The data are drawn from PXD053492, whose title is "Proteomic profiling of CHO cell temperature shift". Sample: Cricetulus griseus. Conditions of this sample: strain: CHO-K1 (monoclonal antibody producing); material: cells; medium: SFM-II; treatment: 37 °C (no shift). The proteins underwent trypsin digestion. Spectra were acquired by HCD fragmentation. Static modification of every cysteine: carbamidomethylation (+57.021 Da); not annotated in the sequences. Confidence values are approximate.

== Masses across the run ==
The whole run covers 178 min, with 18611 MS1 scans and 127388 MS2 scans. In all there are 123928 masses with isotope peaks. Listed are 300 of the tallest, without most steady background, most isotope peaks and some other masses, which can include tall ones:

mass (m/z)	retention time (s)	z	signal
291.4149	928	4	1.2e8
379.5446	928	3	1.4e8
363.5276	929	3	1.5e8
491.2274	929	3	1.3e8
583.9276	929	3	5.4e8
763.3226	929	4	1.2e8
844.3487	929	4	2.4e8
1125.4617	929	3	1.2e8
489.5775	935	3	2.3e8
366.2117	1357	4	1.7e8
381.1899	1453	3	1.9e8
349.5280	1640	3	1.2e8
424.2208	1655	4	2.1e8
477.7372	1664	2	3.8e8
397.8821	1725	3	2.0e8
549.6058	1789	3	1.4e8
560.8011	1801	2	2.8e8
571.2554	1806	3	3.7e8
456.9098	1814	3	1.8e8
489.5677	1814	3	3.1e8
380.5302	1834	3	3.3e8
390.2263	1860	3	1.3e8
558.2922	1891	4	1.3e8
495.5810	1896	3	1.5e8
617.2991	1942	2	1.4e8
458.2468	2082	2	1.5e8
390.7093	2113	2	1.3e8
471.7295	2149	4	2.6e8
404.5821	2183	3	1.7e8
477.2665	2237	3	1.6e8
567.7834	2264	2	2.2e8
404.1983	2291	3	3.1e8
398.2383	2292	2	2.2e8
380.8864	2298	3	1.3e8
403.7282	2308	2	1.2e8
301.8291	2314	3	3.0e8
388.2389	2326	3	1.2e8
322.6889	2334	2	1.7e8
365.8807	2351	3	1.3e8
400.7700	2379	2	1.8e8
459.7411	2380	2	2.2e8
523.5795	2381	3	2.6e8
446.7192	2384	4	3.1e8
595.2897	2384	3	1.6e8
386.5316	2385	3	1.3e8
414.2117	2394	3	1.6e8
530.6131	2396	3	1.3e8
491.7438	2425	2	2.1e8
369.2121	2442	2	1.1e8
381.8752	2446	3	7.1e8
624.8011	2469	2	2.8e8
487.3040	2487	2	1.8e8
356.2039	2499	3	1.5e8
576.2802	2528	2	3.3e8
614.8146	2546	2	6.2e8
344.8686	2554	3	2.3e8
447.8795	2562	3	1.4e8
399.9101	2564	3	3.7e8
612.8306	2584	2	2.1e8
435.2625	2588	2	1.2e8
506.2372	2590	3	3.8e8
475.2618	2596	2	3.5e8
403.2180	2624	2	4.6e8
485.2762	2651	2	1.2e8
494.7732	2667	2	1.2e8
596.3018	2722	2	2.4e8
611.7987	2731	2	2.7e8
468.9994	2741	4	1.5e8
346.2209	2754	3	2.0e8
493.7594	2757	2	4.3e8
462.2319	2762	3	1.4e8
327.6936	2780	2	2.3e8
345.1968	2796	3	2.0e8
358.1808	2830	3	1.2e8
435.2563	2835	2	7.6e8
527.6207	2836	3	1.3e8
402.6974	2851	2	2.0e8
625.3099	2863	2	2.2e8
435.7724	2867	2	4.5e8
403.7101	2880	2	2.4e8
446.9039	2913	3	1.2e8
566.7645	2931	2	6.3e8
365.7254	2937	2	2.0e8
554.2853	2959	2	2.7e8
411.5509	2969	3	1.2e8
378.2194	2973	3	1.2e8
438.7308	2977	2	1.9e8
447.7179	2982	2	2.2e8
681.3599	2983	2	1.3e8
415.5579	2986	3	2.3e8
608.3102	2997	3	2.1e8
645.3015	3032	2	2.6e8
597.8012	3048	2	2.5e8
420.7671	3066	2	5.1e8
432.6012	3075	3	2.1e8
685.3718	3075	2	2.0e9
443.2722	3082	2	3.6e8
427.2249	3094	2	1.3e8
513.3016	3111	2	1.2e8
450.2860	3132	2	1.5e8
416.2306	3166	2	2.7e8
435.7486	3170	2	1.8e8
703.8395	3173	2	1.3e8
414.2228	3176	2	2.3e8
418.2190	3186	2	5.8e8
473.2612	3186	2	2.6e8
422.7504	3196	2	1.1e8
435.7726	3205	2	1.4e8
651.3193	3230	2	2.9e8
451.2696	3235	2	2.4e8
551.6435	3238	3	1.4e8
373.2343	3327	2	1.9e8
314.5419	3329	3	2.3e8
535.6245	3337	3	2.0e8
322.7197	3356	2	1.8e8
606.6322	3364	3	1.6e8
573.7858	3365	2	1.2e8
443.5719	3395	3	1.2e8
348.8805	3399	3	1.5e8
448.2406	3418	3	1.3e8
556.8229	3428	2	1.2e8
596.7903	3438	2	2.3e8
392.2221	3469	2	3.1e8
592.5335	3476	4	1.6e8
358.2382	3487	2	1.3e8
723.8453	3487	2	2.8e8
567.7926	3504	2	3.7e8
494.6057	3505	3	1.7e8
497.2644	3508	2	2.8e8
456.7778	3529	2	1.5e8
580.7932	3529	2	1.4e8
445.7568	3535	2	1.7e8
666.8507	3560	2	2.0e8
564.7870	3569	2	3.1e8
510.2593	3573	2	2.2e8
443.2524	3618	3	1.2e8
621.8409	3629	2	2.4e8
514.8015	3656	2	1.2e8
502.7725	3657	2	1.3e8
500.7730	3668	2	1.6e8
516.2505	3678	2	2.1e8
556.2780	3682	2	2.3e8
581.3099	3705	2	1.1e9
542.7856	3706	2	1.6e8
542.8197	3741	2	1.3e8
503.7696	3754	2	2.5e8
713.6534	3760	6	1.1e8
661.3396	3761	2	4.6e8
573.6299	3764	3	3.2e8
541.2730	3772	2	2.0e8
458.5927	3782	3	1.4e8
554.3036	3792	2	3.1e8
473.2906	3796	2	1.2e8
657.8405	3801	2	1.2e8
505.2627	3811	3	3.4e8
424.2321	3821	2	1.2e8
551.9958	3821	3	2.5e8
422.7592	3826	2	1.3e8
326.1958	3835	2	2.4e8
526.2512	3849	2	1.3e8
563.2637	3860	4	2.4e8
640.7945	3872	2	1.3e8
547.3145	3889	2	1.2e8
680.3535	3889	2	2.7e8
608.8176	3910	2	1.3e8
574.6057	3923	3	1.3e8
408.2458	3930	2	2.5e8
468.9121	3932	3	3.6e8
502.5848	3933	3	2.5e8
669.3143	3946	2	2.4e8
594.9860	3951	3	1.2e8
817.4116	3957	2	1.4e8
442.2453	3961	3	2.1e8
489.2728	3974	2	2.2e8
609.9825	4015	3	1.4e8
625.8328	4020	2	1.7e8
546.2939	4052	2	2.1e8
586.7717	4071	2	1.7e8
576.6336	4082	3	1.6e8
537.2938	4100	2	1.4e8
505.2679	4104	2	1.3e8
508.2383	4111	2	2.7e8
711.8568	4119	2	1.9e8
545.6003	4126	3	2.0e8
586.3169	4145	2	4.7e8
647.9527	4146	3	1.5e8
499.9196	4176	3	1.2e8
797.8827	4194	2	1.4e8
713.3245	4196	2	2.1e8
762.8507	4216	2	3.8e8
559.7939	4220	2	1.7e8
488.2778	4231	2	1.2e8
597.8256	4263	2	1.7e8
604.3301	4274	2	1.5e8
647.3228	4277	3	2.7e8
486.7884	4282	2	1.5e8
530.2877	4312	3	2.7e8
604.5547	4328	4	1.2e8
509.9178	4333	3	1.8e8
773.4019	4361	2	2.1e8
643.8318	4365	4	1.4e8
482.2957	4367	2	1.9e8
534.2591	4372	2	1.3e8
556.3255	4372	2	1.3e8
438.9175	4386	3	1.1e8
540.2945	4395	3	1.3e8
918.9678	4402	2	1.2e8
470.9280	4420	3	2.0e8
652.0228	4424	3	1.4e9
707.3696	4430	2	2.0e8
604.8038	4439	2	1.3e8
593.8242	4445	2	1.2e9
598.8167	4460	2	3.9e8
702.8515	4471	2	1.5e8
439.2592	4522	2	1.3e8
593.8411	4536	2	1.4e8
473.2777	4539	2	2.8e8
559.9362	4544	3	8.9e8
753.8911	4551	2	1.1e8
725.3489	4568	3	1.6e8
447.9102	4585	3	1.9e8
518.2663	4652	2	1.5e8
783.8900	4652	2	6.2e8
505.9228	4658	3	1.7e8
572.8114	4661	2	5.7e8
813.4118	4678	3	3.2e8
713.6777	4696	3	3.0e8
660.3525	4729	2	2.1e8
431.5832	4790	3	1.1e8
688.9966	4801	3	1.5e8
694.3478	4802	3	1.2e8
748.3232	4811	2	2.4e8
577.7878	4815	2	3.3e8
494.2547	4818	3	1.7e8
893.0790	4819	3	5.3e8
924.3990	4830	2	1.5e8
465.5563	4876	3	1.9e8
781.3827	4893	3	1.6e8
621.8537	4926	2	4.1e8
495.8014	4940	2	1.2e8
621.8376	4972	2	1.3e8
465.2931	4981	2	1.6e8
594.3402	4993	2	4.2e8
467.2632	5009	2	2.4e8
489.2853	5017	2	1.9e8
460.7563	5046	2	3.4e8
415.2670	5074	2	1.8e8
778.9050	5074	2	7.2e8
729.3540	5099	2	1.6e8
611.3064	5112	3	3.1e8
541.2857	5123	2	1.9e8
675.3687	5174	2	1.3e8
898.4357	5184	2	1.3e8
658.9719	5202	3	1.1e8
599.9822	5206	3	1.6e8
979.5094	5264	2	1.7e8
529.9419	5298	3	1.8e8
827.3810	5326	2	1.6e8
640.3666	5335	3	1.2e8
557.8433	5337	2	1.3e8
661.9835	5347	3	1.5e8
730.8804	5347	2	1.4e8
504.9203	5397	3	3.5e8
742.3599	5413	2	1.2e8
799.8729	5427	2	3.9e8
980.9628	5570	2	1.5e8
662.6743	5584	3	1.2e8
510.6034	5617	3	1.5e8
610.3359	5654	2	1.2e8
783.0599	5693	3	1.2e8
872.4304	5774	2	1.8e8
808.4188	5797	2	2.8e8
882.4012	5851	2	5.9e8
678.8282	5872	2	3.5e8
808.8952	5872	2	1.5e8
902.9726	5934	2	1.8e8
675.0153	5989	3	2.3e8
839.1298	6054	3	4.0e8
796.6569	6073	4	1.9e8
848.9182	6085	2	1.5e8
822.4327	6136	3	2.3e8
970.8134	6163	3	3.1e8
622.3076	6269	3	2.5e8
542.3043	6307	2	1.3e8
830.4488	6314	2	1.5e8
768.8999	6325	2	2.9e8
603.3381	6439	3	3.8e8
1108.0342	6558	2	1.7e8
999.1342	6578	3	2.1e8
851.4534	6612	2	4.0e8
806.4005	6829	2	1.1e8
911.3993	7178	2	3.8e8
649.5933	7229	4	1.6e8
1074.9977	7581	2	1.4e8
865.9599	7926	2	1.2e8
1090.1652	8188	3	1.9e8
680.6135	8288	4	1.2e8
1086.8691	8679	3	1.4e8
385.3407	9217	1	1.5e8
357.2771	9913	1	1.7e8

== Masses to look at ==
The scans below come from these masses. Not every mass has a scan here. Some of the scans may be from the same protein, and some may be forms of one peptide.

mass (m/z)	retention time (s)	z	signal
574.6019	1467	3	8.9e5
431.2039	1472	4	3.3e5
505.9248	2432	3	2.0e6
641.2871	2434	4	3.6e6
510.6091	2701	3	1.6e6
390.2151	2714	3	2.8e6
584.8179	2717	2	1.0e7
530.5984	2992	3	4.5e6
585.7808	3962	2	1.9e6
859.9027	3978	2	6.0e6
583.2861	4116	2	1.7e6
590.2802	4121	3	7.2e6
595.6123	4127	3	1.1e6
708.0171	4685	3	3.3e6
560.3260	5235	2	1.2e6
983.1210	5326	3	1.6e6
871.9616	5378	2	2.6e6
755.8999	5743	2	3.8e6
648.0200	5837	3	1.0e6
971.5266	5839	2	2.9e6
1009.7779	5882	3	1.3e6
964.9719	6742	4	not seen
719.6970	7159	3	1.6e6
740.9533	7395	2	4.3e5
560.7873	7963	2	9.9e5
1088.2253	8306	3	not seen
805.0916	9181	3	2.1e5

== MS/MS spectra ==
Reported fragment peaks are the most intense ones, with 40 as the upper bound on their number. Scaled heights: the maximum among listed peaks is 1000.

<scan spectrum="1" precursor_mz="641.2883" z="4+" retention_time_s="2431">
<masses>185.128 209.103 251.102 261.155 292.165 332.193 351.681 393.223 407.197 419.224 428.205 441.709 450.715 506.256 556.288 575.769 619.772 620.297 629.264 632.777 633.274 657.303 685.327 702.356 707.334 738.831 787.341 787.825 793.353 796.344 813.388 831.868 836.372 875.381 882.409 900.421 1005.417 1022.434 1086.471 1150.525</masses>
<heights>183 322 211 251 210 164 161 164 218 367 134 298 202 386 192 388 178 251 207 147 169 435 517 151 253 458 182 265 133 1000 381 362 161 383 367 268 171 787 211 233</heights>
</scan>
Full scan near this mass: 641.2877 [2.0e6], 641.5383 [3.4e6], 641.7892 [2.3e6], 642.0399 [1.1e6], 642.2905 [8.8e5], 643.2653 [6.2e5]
Assignments: 261.155 y_2, 332.193 y_3, 419.224 y_4, 506.256 y_5, 620.297 y_6, 707.334 y_7, 836.372 y_8, 1022.434 y_10, 1150.525 y_11, 575.769 y_11++, 657.303 y_12++, 738.831 y_13++, 796.344 y_14++, 831.868 y_15++, 875.381 y_16++, 793.353 y_21+++, 185.128 b_2, 393.223 b_4, 556.288 b_5, 685.327 b_6, 813.388 b_7, 407.197 b_7++, 900.421 b_8, 450.715 b_8++, 1086.471 b_10, 1005.417 y_10-NH3, 787.341 y_14-H2O++, 787.825 y_14-NH3++, 882.409 b_8-H2O, 441.709 b_8-H2O++, 209.103 int(AH), 292.165 int(YK)
Candidate: AIAHYEQSADYYKGEESNSSANK - 99%
Source protein: Alpha-soluble NSF attachment protein isoform X2 (Napa, A0A8C2LIB4)

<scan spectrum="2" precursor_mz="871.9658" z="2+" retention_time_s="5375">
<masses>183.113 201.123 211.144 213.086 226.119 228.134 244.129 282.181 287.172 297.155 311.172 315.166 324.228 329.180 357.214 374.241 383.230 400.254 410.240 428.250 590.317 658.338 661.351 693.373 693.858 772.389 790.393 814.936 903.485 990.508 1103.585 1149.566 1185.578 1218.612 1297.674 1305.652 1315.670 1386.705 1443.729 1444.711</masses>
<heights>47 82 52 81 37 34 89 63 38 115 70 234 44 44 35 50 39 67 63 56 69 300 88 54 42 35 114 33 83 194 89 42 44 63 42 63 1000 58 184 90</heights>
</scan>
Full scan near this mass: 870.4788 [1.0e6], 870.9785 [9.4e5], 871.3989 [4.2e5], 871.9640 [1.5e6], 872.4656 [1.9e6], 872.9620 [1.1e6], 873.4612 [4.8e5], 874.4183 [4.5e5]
Assignments: 374.241 y_4, 590.317 y_6, 661.351 y_7, 790.393 y_8, 903.485 y_9, 990.508 y_10, 1103.585 y_11, 1218.612 y_12, 1315.670 y_13, 658.338 y_13++, 1386.705 y_14, 693.858 y_14++, 1443.729 y_15, 201.123 b_2, 357.214 b_4, 428.250 b_5, 772.389 y_8-H2O, 1297.674 y_13-H2O, 183.113 b_2-H2O, 282.181 b_3-H2O, 410.240 b_5-H2O, 400.254 a_5, 213.086 int(PD), 226.119 int(GAP), 228.134 int(VGA), 244.129 int(SVG), 315.166 int(SVGA)
Candidate: ISVGAPDLSLEASEGGIK - 90%
Source protein: Neuroblast differentiation-associated protein AHNAK isoform X20 (Ahnak, A0A9J7GVT0)

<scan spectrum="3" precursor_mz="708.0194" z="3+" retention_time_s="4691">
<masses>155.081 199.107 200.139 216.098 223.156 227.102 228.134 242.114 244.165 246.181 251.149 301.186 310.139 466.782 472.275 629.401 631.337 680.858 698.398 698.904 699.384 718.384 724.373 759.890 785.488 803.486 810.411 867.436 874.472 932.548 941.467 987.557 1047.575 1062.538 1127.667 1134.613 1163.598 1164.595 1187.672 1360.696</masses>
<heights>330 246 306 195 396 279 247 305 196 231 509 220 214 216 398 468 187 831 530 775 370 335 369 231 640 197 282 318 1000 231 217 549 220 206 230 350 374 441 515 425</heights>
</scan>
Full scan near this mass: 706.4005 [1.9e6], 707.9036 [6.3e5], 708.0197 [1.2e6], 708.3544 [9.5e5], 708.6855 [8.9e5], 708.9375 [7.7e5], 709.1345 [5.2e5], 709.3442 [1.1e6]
Assignments: 244.165 y_2, 301.186 y_3, 629.401 y_6, 785.488 y_8, 932.548 y_9, 466.782 y_9++, 1047.575 y_10, 1134.613 y_11, 1360.696 y_13, 680.858 y_13++, 724.373 y_14++, 759.890 y_15++, 810.411 y_16++, 867.436 y_17++, 155.081 b_2, 242.114 b_3
Candidate: GPSFNTASPESDFGVSLKGPK - 99%
Source protein: Neuroblast differentiation-associated protein AHNAK isoform X20 (Ahnak, A0A9J7GVT0)

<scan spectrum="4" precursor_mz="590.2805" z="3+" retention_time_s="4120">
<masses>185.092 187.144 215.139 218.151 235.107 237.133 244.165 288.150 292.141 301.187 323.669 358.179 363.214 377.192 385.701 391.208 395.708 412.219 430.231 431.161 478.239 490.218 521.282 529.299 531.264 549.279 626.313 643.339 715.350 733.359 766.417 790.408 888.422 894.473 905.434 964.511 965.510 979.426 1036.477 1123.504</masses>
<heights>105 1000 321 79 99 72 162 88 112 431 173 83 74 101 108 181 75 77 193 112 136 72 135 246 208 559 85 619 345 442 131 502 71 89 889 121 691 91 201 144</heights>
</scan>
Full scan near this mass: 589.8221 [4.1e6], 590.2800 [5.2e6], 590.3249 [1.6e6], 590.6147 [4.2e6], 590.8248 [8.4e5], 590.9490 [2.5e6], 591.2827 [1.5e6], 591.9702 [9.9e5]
Assignments: 244.165 y_2, 301.187 y_3, 430.231 y_4, 529.299 y_5, 643.339 y_6, 790.408 y_7, 395.708 y_7++, 905.434 y_8, 1036.477 y_9, 1123.504 y_10, 292.141 b_3, 391.208 b_4, 478.239 b_5, 549.279 b_6, 323.669 b_7++, 733.359 b_8, 979.426 b_10, 490.218 b_10++, 412.219 y_4-H2O, 626.313 y_6-NH3, 888.422 y_8-NH3, 531.264 b_6-H2O, 715.350 b_8-H2O, 358.179 b_8-H2O++, 363.214 a_4, 521.282 a_6, 185.092 int(PS), 237.133 int(HV), 431.161 int(PSMD)
Candidate: GPHVSAPSMDFNVEGPK - 99%
Source protein: Neuroblast differentiation-associated protein AHNAK isoform X20 (Ahnak, A0A9J7GVT0)

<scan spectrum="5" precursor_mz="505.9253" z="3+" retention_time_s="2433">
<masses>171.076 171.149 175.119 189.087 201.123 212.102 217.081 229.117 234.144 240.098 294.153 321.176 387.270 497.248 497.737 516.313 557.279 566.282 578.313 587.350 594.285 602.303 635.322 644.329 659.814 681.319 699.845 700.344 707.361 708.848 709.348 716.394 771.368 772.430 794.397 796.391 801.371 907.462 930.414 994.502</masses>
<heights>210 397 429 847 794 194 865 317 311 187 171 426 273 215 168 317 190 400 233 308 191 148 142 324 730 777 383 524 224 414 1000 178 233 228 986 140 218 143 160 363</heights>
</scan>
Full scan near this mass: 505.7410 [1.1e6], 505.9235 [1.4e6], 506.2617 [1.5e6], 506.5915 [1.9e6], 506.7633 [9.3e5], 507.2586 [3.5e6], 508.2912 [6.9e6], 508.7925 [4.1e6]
Assignments: 234.144 y_2, 321.176 y_3, 578.313 y_6, 707.361 y_7, 794.397 y_8, 907.462 y_9, 994.502 y_10, 566.282 y_11++, 644.329 y_13++, 708.848 y_14++, 229.117 b_2, 557.279 y_11-H2O++, 635.322 y_13-H2O++, 699.845 y_14-H2O++, 700.344 y_14-NH3++, 201.123 a_2, 189.087 int(SE-CO), 217.081 int(SE), 294.153 int(GVH)
Candidate: VEGVHSLSEASVSSK - 99%
Source protein: OTU domain-containing protein 4 (Otud4, A0A8C2QDI9)
Probably mixed in: VVDRDSEEAEVIR (3+, m/z 506.26): 175.119 y_1, 387.270 y_3, 516.313 y_4, 587.350 y_5, 716.394 y_6, 801.371 b_7, 930.414 b_8

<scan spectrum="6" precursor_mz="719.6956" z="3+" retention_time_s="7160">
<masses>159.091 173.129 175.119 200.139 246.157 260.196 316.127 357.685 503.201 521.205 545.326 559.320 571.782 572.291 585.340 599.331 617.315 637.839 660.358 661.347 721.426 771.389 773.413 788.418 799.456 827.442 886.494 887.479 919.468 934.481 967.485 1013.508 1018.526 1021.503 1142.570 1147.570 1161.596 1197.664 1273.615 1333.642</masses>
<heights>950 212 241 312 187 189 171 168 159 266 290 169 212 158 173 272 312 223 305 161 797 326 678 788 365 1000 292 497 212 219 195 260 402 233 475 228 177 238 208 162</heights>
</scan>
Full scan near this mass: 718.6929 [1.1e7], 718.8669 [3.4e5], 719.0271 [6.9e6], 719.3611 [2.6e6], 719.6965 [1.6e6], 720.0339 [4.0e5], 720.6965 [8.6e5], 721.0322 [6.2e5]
Assignments: 175.119 y_1, 1013.508 b_9, 1142.570 b_10, 571.782 b_10++, 1273.615 b_11, 159.091 imm(W)
Candidate: AVDRARAWSEMVGIQ(deam)YFR isolated at M+1 - 25%; else MASTPASYGSTTTKPMGLLSR - 10%; else other - 65%
Source protein: 85/88 kDa calcium-independent phospholipase A2 (PLA2G6, A0A3L7I2I8), if the peptide is right

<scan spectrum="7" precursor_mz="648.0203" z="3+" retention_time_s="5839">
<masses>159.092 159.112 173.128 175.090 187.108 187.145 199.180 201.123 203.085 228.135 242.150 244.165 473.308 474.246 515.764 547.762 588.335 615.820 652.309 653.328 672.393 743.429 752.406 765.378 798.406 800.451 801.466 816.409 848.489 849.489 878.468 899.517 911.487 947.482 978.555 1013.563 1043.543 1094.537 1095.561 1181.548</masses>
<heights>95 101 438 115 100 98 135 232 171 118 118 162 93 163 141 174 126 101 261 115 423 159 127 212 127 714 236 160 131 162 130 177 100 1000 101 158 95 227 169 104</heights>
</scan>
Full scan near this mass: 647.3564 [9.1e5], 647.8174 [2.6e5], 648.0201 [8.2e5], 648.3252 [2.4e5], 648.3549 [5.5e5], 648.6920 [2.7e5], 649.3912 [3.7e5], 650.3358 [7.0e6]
Assignments: 672.393 y_6, 743.429 y_7, 800.451 y_8, 899.517 y_9, 1013.563 y_10, 187.108 b_2, 816.409 b_9, 1043.543 b_11, 798.406 b_9-H2O, 911.487 b_10-H2O, 159.112 a_2, 228.135 int(VGA)
Candidate: VSGIDATTALNVGAPDVTLK - 90%
Source protein: Neuroblast differentiation-associated protein AHNAK isoform X20 (Ahnak, A0A9J7GVT0)

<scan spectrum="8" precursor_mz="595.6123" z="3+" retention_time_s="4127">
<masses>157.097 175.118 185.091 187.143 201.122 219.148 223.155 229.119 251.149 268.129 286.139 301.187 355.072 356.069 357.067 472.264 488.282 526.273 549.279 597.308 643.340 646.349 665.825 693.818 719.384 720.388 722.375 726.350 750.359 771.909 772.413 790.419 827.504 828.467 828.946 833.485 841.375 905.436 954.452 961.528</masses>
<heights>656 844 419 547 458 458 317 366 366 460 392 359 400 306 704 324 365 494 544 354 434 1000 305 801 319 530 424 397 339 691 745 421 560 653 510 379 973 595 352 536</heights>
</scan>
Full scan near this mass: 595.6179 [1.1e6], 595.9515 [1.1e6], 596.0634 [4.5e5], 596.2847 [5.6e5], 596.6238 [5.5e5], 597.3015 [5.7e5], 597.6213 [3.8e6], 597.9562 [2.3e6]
Compared with scan 4, the neutral mass is about 16.00 Da heavier. The peaks in common include scan 4's b_6, y_3, y_6 and y_8.
Assignments: 301.187 y_3, 643.340 y_6, 905.436 y_8, 549.279 b_6
Candidate: GPHVSAPSM(ox)DFNVEGPK - 90%
Source protein: Neuroblast differentiation-associated protein AHNAK isoform X20 (Ahnak, A0A9J7GVT0)
Probably mixed in: SPTIGFNNLDEAHVDR (3+, m/z 595.62): 175.118 y_1, 185.091 b_2, 286.139 b_3, 526.273 y_4, 597.308 y_5, 726.350 y_6, 841.375 y_7

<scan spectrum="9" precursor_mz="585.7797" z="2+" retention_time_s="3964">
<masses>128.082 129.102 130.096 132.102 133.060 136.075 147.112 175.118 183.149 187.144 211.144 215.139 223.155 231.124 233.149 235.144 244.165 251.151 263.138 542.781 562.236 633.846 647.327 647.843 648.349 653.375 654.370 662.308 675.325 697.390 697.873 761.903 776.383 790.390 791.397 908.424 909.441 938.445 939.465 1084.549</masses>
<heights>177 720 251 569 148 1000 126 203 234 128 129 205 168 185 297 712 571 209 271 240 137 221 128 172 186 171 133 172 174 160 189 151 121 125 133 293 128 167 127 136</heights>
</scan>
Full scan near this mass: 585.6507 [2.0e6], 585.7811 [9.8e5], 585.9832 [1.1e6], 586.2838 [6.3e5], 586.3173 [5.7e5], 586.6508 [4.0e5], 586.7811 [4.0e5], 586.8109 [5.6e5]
Assignments: none made
Candidate: no peptide assigned

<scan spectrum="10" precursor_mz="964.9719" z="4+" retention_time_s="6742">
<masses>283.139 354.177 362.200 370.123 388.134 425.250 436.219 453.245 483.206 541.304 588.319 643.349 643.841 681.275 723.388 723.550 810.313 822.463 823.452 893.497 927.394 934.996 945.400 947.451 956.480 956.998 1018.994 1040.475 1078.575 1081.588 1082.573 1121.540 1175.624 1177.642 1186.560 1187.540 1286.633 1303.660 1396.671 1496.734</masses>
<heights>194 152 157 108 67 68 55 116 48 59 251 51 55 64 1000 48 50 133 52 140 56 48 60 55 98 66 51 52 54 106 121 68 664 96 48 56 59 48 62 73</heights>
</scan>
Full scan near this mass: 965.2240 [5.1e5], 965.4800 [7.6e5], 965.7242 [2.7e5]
Assignments: 723.388 y_7, 362.200 y_7++, 822.463 y_8, 893.497 y_9, 1078.575 y_11, 1175.624 y_12, 588.319 y_12++, 823.452 y_16++, 388.134 b_3, 945.400 b_8, 1187.540 b_10, 643.349 y_13-H2O++, 643.841 y_13-NH3++, 370.123 b_3-H2O, 483.206 b_4-H2O, 927.394 b_8-H2O, 1040.475 b_9-H2O, 283.139 int(QPG), 354.177 int(PGQA), 453.245 int(PGQAV)
Candidate: EEELDTEVLEVFQPTHEWQTLQPGQAVPAGSHVR - 90%
Source protein: Nucleotide exchange factor SIL1 (Sil1, A0A9J7FE92)

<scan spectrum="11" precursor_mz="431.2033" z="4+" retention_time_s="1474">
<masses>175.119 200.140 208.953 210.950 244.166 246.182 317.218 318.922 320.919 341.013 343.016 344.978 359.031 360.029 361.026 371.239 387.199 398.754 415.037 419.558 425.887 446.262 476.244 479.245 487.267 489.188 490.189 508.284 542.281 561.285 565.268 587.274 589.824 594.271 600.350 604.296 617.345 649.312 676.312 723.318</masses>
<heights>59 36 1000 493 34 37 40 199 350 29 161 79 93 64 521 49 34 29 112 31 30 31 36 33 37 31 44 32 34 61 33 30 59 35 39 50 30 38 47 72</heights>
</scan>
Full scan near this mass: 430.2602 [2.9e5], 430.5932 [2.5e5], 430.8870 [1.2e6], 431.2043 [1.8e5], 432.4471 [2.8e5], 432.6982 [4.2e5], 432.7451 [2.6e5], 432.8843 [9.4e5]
Assignments: 246.182 y_2, 317.218 y_3, 446.262 y_4, 561.285 y_5, 676.312 y_6
Candidate: SKGHYEVTGSDDEAVK - 90%
Source protein: Neuroblast differentiation-associated protein AHNAK isoform X20 (Ahnak, A0A9J7GVT0)

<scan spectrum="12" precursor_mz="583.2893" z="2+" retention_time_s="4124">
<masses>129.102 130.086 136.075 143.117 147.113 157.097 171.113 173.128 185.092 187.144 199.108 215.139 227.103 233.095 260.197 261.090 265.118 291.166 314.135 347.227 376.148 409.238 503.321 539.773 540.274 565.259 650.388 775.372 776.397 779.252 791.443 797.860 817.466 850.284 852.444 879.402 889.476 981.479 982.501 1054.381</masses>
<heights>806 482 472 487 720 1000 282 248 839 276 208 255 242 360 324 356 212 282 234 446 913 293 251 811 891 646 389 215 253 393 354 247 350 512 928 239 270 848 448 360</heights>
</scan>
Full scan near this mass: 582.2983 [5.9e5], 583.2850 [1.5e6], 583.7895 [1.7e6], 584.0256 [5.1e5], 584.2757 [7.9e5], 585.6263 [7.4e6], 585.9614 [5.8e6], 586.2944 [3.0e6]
Assignments: 147.113 y_1, 260.197 y_2, 347.227 y_3, 503.321 y_5, 650.388 y_6, 852.444 y_8, 981.479 y_9, 539.773 y_10++, 185.092 b_2, 314.135 b_3, 129.102 y_1-H2O, 130.086 y_1-NH3, 157.097 a_2, 199.108 int(PE-CO), 227.103 int(PE), 540.274 y_10++ M+1
Candidate: SPESDFGVSLK - 99%
Source protein: Neuroblast differentiation-associated protein AHNAK isoform X20 (Ahnak, A0A9J7GVT0)

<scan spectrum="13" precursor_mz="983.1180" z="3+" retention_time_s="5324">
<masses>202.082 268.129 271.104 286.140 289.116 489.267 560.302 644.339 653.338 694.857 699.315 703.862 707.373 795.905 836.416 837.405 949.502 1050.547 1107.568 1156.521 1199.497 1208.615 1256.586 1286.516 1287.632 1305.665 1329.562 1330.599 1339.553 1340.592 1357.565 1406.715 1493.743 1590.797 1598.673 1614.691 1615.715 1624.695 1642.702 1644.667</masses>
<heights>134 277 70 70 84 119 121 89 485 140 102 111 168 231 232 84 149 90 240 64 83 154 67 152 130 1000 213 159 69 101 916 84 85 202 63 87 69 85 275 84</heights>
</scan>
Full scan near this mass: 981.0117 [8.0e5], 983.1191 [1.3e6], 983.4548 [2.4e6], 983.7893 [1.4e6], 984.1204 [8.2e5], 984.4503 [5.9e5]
Assignments: 489.267 y_5, 560.302 y_6, 707.373 y_7, 836.416 y_8, 949.502 y_9, 1050.547 y_10, 1107.568 y_11, 1208.615 y_12, 1305.665 y_13, 653.338 y_13++, 1406.715 y_14, 703.862 y_14++, 1493.743 y_15, 1590.797 y_16, 795.905 y_16++, 1256.586 y_24++, 202.082 b_2, 289.116 b_3, 1199.497 b_10, 1357.565 b_12, 1642.702 b_15, 694.857 y_14-H2O++, 271.104 b_3-H2O, 1339.553 b_12-H2O, 1624.695 b_15-H2O, 1329.562 a_12, 268.129 int(PST-H2O), 286.140 int(PST)
Candidate: SNSFSDEREFSAPSTPTGTLEFAGGEVK - 99%
Source protein: Neuroblast differentiation-associated protein AHNAK isoform X20 (Ahnak, A0A9J7GVT0)

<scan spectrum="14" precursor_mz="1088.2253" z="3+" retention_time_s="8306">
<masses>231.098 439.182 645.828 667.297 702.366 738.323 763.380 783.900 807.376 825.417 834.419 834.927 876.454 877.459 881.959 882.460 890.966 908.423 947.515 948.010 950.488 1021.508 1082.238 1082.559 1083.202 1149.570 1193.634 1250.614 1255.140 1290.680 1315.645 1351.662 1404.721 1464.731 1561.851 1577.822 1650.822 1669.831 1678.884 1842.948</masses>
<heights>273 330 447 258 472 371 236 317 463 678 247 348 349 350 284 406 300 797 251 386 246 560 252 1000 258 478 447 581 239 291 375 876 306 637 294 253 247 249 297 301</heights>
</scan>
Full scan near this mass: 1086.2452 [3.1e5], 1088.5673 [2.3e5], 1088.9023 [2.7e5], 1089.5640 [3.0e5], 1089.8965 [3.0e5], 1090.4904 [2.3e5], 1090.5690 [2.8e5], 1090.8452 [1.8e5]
Assignments: 807.376 y_7, 908.423 y_8, 1021.508 y_9, 1149.570 y_10, 1250.614 y_11, 1351.662 y_12, 1577.822 y_14, 1678.884 y_15, 439.182 b_4-NH3, 667.297 b_6-NH3, 950.488 b_9-NH3, 645.828 b_12-H2O++, 1404.721 b_13-NH3, 702.366 b_13-H2O++, 783.900 b_14-H2O++, 834.927 b_15-NH3++, 890.966 b_16-H2O++, 947.515 b_17-H2O++, 948.010 b_17-NH3++, 1082.238 precursor-H2O+++, 1082.559 precursor-NH3+++, 231.098 int(TE)
Candidate: QPTELDALVFGHLYTILTTQLTSDELSEK - 90%
Source protein: Metaxin-2 (A0A8C2M4R6)

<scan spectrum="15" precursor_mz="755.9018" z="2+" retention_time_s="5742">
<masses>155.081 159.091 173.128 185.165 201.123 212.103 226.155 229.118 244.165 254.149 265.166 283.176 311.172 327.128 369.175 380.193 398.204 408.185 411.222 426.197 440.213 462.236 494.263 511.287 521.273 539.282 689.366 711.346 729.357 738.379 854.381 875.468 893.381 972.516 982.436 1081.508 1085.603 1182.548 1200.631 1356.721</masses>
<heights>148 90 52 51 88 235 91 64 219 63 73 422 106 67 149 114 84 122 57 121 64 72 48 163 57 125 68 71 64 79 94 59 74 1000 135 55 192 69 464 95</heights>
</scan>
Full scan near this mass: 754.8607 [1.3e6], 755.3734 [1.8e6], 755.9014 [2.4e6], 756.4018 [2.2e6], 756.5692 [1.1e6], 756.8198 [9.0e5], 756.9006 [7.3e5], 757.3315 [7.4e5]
Assignments: 244.165 y_2, 462.236 y_4, 689.366 y_6, 875.468 y_8, 972.516 y_9, 1085.603 y_10, 1200.631 y_11, 1356.721 y_13, 155.081 b_2, 212.103 b_3, 311.172 b_4, 426.197 b_5, 539.282 b_6, 226.155 y_2-H2O, 408.185 b_5-H2O, 521.273 b_6-H2O, 283.176 a_4, 398.204 a_5, 511.287 a_6, 173.128 int(LS-CO), 201.123 int(LS), 229.118 int(DL), 254.149 int(PGV), 369.175 int(PGVD)
Candidate: GPGVDLPSVNLSMPK - 99%
Source protein: Neuroblast differentiation-associated protein AHNAK isoform X20 (Ahnak, A0A9J7GVT0)

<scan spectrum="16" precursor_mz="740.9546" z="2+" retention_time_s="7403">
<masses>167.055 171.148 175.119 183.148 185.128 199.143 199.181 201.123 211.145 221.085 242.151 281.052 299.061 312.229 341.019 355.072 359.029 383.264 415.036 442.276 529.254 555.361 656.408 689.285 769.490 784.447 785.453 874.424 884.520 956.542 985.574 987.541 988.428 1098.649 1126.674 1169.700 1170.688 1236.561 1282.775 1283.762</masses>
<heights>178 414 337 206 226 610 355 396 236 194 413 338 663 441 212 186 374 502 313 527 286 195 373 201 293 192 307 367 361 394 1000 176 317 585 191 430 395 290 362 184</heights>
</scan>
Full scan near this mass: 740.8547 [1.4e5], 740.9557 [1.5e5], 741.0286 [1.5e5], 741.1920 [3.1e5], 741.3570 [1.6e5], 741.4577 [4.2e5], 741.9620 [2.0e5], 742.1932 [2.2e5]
Assignments: 175.119 y_1, 442.276 y_4, 555.361 y_5, 656.408 y_6, 769.490 y_7, 884.520 y_8, 985.574 y_9, 1098.649 y_10, 1282.775 y_12, 199.143 b_2, 312.229 b_3, 383.264 b_4, 171.148 a_2, 183.148 int(LP-CO), 185.128 int(LA), 211.145 int(LP)
Candidate: VVLAITDLTLPLGR - 99%
Source protein: Mediator of RNA polymerase II transcription subunit 24 (Med24, A0A8C2M7R5)

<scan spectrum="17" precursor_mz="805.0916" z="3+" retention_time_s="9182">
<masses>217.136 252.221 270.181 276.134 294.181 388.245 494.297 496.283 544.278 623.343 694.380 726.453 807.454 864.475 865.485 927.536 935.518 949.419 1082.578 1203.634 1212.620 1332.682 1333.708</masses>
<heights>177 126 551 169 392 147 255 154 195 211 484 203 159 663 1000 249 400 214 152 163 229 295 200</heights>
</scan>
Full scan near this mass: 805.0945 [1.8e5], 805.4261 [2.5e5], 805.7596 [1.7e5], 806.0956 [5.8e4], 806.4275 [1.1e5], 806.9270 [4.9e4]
Assignments: 294.181 y_2, 494.297 y_4, 623.343 y_5, 694.380 y_6, 807.454 y_7, 864.475 y_8, 935.518 y_9, 1082.578 y_10, 270.181 b_3, 726.453 b_7, 276.134 int(FAG), 544.278 int(PFVAE)
Candidate: VGILPFVAEFEEFAGLAESIFK - 90%
Source protein: Exocyst complex component 1 (H671_1g3558, A0A061IHG8)

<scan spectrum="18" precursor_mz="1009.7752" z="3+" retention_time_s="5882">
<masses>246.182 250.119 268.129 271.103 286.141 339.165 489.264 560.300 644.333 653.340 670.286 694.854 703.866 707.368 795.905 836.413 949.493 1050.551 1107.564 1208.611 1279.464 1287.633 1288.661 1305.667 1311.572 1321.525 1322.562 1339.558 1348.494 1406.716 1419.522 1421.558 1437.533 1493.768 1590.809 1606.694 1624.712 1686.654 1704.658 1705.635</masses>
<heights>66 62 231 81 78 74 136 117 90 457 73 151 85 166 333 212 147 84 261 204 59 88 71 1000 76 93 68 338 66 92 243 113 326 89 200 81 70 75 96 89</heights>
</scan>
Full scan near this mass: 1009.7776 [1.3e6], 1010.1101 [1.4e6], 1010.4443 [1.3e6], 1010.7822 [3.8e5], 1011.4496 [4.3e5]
Assignments: 246.182 y_2, 489.264 y_5, 560.300 y_6, 707.368 y_7, 836.413 y_8, 949.493 y_9, 1050.551 y_10, 1107.564 y_11, 1208.611 y_12, 1305.667 y_13, 653.340 y_13++, 1406.716 y_14, 703.866 y_14++, 1493.768 y_15, 1590.809 y_16, 795.905 y_16++, 1279.464 b_10, 1437.533 b_12, 1287.633 y_13-H2O, 1288.661 y_13-NH3, 644.333 y_13-H2O++, 694.854 y_14-H2O++, 271.103 b_3-H3PO4, 1348.494 b_11-H2O, 1339.558 b_12-H3PO4, 1419.522 b_12-H2O, 670.286 b_12-H3PO4++, 1624.712 b_15-H3PO4, 1704.658 b_15-H2O, 1705.635 b_15-NH3, 268.129 int(PST-H2O), 286.141 int(PST)
Candidate: SNS(ph)FSDEREFSAPSTPTGTLEFAGGEVK - 35%; else SNSFS(ph)DEREFSAPSTPTGTLEFAGGEVK - 30%; else S(ph)NSFSDEREFSAPSTPTGTLEFAGGEVK - 30%
Source protein: Neuroblast differentiation-associated protein AHNAK isoform X20 (Ahnak, A0A9J7GVT0)

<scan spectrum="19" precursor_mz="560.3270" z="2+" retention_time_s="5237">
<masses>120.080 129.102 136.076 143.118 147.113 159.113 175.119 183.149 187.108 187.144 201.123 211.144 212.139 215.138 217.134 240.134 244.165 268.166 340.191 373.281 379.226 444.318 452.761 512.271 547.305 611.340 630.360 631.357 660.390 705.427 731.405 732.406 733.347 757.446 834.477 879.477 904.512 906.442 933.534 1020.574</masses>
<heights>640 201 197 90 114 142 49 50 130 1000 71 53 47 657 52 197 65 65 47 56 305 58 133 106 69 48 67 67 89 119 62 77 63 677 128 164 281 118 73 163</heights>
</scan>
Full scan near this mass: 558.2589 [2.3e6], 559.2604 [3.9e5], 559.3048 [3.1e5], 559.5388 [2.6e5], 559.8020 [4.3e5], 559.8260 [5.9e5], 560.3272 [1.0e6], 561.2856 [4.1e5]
Assignments: 147.113 y_1, 373.281 y_3, 444.318 y_4, 705.427 y_6, 834.477 y_7, 933.534 y_8, 1020.574 y_9, 187.108 b_2, 129.102 y_1-H2O, 268.166 b_3-H2O, 159.113 a_2, 120.080 imm(F)
Candidate: VSVENFALLK - 90%
Source protein: Ribosomal protein S6 kinase (Rps6ka4, A0A8C2LK72)

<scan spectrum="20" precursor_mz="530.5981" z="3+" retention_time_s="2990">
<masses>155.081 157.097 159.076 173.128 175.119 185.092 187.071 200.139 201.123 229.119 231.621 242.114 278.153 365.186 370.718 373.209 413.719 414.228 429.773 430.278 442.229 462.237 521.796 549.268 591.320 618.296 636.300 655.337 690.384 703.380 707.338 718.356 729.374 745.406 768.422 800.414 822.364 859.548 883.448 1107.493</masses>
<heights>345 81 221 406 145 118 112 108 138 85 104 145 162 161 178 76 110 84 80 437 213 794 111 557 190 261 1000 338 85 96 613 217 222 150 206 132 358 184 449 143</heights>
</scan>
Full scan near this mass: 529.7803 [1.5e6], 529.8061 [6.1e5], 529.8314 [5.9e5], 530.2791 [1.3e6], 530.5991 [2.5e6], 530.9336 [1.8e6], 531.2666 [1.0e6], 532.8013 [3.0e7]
Assignments: 278.153 y_2, 365.186 y_3, 462.237 y_4, 231.621 y_4++, 549.268 y_5, 636.300 y_6, 707.338 y_7, 822.364 y_8, 1107.493 y_11, 618.296 y_12++, 718.356 y_14++, 155.081 b_2, 242.114 b_3, 655.337 b_7, 768.422 b_8, 883.448 b_9, 442.229 b_9++, 157.097 int(PS-CO), 159.076 int(AS), 173.128 int(SL-CO), 185.092 int(PS), 187.071 int(DA), 201.123 int(SL), 229.119 int(DL)
Candidate: GPSLKGDLDASSPSMK - 99%
Source protein: Neuroblast differentiation-associated protein AHNAK isoform X20 (Ahnak, A0A9J7GVT0)

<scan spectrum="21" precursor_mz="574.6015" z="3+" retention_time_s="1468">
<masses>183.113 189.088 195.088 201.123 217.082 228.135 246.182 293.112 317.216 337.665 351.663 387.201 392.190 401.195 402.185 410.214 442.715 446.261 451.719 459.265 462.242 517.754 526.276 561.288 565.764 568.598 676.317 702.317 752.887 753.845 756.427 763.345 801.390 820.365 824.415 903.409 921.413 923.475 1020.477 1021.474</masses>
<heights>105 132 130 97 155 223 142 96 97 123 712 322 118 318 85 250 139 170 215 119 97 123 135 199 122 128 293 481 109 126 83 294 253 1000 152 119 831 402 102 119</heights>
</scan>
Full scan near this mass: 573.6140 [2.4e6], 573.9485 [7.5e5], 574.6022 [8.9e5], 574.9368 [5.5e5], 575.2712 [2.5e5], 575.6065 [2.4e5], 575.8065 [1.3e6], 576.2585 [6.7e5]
Same neutral mass as scan 11, at another charge and at about the same time. Shared peaks include scan 11's y_2, y_3, y_4, y_5 and y_6.
Assignments: 246.182 y_2, 317.216 y_3, 446.261 y_4, 561.288 y_5, 676.317 y_6, 763.345 y_7, 820.365 y_8, 921.413 y_9, 1020.477 y_10, 753.845 y_14++, 410.214 b_4, 702.317 b_6, 351.663 b_6++, 801.390 b_7, 401.195 b_7++, 451.719 b_8++, 903.409 y_9-H2O, 392.190 b_7-H2O++, 442.715 b_8-H2O++, 568.598 precursor-H2O+++, 183.113 int(VT-H2O), 195.088 int(GH), 201.123 int(VT), 293.112 int(YE), 1021.474 y_10 M+1
Candidate: SKGHYEVTGSDDEAVK - 99%
Source protein: Neuroblast differentiation-associated protein AHNAK isoform X20 (Ahnak, A0A9J7GVT0)

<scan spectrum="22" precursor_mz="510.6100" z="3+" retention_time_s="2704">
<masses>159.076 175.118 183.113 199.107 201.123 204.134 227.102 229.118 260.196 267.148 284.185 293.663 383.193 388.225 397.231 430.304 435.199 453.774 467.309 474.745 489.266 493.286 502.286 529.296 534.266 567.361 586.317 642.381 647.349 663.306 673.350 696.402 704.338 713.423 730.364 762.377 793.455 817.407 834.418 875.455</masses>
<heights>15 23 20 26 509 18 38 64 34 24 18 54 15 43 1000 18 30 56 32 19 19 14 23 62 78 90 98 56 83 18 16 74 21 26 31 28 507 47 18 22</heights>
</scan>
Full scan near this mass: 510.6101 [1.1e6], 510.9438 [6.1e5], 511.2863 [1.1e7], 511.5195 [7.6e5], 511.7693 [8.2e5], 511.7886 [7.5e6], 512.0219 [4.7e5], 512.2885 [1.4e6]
Assignments: 204.134 y_2, 489.266 y_5, 586.317 y_6, 293.663 y_6++, 673.350 y_7, 730.364 y_8, 817.407 y_9, 529.296 b_5, 642.381 b_6, 713.423 b_7
Candidate: KTDIALASGSPGVEGK - 90%
Source protein: OTU domain-containing protein 4 (Otud4, A0A8C2QDI9)
Probably mixed in: DLPEHAVLK (2+, m/z 511.29): 229.118 b_2, 260.196 y_2, 430.304 y_4, 567.361 y_5, 663.306 b_6, 696.402 y_6, 762.377 b_7, 793.455 y_7, 875.455 b_8

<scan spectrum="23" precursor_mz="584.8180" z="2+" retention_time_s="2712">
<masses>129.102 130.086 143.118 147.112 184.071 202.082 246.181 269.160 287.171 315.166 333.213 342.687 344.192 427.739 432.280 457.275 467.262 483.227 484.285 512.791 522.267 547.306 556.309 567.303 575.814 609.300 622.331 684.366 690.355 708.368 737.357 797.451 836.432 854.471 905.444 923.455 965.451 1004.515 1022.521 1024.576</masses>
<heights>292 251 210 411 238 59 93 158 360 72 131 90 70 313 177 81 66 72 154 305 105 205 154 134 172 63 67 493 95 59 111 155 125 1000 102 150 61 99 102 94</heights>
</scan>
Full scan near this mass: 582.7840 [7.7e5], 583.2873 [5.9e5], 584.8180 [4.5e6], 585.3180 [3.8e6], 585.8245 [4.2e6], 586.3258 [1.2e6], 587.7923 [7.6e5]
Assignments: 147.112 y_1, 246.181 y_2, 333.213 y_3, 432.280 y_4, 547.306 y_5, 684.366 y_6, 342.687 y_6++, 797.451 y_7, 854.471 y_8, 427.739 y_8++, 484.285 y_9++, 1024.576 y_10, 512.791 y_10++, 556.309 y_11++, 202.082 b_3, 315.166 b_4, 622.331 b_7, 737.357 b_8, 836.432 b_9, 923.455 b_10, 1022.521 b_11, 129.102 y_1-H2O, 130.086 y_1-NH3, 184.071 b_3-H2O, 467.262 b_6-H2O, 905.444 b_10-H2O, 1004.515 b_11-H2O, 287.171 a_4, 575.814 precursor-H2O++
Candidate: GSGIGLHDVSVK - 99%
Source protein: Neuroblast differentiation-associated protein AHNAK isoform X20 (Ahnak, A0A9J7GVT0)

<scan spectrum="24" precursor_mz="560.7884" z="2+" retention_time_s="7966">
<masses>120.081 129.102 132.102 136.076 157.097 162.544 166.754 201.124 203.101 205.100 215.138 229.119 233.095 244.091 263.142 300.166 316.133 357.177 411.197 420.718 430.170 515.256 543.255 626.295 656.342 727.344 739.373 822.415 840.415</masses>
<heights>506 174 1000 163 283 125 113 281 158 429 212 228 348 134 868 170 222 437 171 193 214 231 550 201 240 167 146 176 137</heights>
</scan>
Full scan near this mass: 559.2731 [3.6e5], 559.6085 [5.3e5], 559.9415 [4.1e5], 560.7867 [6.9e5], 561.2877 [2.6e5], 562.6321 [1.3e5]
Assignments: 132.102 y_1, 263.142 y_2, 229.119 b_2, 357.177 b_3, 543.255 b_4, 656.342 b_5, 739.373 b_6-H2O, 840.415 b_7-H2O, 201.124 a_2, 203.101 int(TT), 205.100 int(TM-CO), 215.138 int(LT), 233.095 int(TM), 244.091 int(DQ), 430.170 int(DQW)
Candidate: LDQWLTTML - 99%
Source protein: Alpha-soluble NSF attachment protein isoform X2 (Napa, A0A8C2LIB4)

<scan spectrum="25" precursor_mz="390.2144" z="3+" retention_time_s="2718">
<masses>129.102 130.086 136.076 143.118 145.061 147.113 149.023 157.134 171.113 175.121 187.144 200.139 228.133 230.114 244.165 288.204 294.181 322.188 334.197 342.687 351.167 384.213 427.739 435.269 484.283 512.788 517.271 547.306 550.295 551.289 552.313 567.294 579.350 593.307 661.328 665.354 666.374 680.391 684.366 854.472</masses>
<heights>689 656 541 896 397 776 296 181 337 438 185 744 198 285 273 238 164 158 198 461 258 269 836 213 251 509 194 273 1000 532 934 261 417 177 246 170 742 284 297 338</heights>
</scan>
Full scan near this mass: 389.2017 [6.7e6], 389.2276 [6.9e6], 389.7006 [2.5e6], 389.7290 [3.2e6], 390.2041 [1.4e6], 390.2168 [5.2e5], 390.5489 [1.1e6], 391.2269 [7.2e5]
Same neutral mass as scan 23, in a different charge state and at about the same time. Shared peaks include that scan's y_1, y_5, y_6, y_6++, y_8, y_8++, y_9++ and y_10++.
Assignments: 147.113 y_1, 547.306 y_5, 684.366 y_6, 342.687 y_6++, 854.472 y_8, 427.739 y_8++, 484.283 y_9++, 512.788 y_10++, 145.061 b_2, 129.102 y_1-H2O, 130.086 y_1-NH3, 384.213 precursor-H2O+++, 228.133 int(GIG)
Candidate: GSGIGLHDVSVK - 99%
Source protein: Neuroblast differentiation-associated protein AHNAK isoform X20 (Ahnak, A0A9J7GVT0)

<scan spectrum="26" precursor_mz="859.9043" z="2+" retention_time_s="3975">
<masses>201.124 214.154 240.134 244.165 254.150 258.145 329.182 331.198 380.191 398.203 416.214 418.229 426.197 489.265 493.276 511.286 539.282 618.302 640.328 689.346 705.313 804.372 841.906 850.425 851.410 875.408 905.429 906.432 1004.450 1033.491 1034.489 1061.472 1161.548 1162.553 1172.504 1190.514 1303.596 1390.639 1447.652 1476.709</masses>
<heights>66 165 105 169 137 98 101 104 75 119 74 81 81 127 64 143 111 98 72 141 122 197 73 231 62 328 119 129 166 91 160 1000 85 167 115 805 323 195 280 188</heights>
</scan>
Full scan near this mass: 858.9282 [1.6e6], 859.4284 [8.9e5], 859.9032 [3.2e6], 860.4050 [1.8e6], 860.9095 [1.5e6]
Assignments: 244.165 y_2, 331.198 y_3, 418.229 y_4, 489.265 y_5, 618.302 y_6, 689.346 y_7, 804.372 y_8, 875.408 y_9, 1004.450 y_10, 1061.472 y_11, 1190.514 y_12, 1303.596 y_13, 1390.639 y_14, 1447.652 y_15, 329.182 b_4, 416.214 b_5, 1172.504 y_12-H2O, 254.150 b_3-H2O, 398.203 b_5-H2O, 511.286 b_6-H2O, 640.328 b_7-H2O, 201.124 int(SL), 240.134 int(SLG-H2O), 258.145 int(SLG)
Candidate: ASLGSLEGEADAEASSPK - 99%
Source protein: Neuroblast differentiation-associated protein AHNAK isoform X20 (Ahnak, A0A9J7GVT0)
Probably mixed in: QISNLQQSISDAEQR (2+, m/z 858.93): 705.313 y_6, 905.429 y_8, 1033.491 y_9, 1161.548 y_10

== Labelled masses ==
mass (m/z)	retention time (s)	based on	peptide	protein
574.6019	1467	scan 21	SKGHYEVTGSDDEAVK	Ahnak
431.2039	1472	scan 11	SKGHYEVTGSDDEAVK	Ahnak
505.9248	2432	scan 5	VEGVHSLSEASVSSK	Otud4
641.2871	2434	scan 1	AIAHYEQSADYYKGEESNSSANK	Napa
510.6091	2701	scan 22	KTDIALASGSPGVEGK	Otud4
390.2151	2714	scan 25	GSGIGLHDVSVK	Ahnak
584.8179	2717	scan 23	GSGIGLHDVSVK	Ahnak
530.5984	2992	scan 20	GPSLKGDLDASSPSMK	Ahnak
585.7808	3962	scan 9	unassigned	-
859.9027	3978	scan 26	ASLGSLEGEADAEASSPK	Ahnak
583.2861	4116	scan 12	SPESDFGVSLK	Ahnak
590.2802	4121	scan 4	GPHVSAPSMDFNVEGPK	Ahnak
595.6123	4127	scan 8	GPHVSAPSM(ox)DFNVEGPK	Ahnak
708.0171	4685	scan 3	GPSFNTASPESDFGVSLKGPK	Ahnak
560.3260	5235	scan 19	VSVENFALLK	Rps6ka4
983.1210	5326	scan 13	SNSFSDEREFSAPSTPTGTLEFAGGEVK	Ahnak
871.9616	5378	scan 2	ISVGAPDLSLEASEGGIK	Ahnak
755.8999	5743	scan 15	GPGVDLPSVNLSMPK	Ahnak
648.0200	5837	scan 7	VSGIDATTALNVGAPDVTLK	Ahnak
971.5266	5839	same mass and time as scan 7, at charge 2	VSGIDATTALNVGAPDVTLK	Ahnak
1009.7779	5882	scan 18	SNS(ph)FSDEREFSAPSTPTGTLEFAGGEVK (site uncertain)	Ahnak
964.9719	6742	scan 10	EEELDTEVLEVFQPTHEWQTLQPGQAVPAGSHVR	Sil1
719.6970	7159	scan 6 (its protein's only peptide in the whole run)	AVDRARAWSEMVGIQ(deam)YFR isolated at M+1 (only a guess)	PLA2G6, if the peptide is right (rests on one peptide)
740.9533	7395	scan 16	VVLAITDLTLPLGR	Med24
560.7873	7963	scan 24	LDQWLTTML	Napa
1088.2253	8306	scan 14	QPTELDALVFGHLYTILTTQLTSDELSEK	Metaxin-2 (A0A8C2M4R6)
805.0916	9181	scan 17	VGILPFVAEFEEFAGLAESIFK	Exocyst complex component 1 (A0A061IHG8)

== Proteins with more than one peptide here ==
- Scans 1 and 24: 2 peptides of Alpha-soluble NSF attachment protein isoform X2 (Napa, A0A8C2LIB4). These scans cover residues 141-163 and 272-280 of its 295 residues.
- Scans 2, 3, 4, 7, 8, 11, 12, 13, 15, 18, 20, 21, 23, 25 and 26: 11 peptides of Neuroblast differentiation-associated protein AHNAK isoform X20 (Ahnak, A0A9J7GVT0). These scans cover residues 4962-4976, 4988-5003, 5027-5046, 5065-5082, 5124-5140, 5202-5234, 5416-5433, 5448-5475 and 5493-5508 of its 5551 residues.
- Scans 5 and 22: 2 peptides of OTU domain-containing protein 4 (Otud4, A0A8C2QDI9). These scans cover residues 911-925 and 938-953 of its 1106 residues.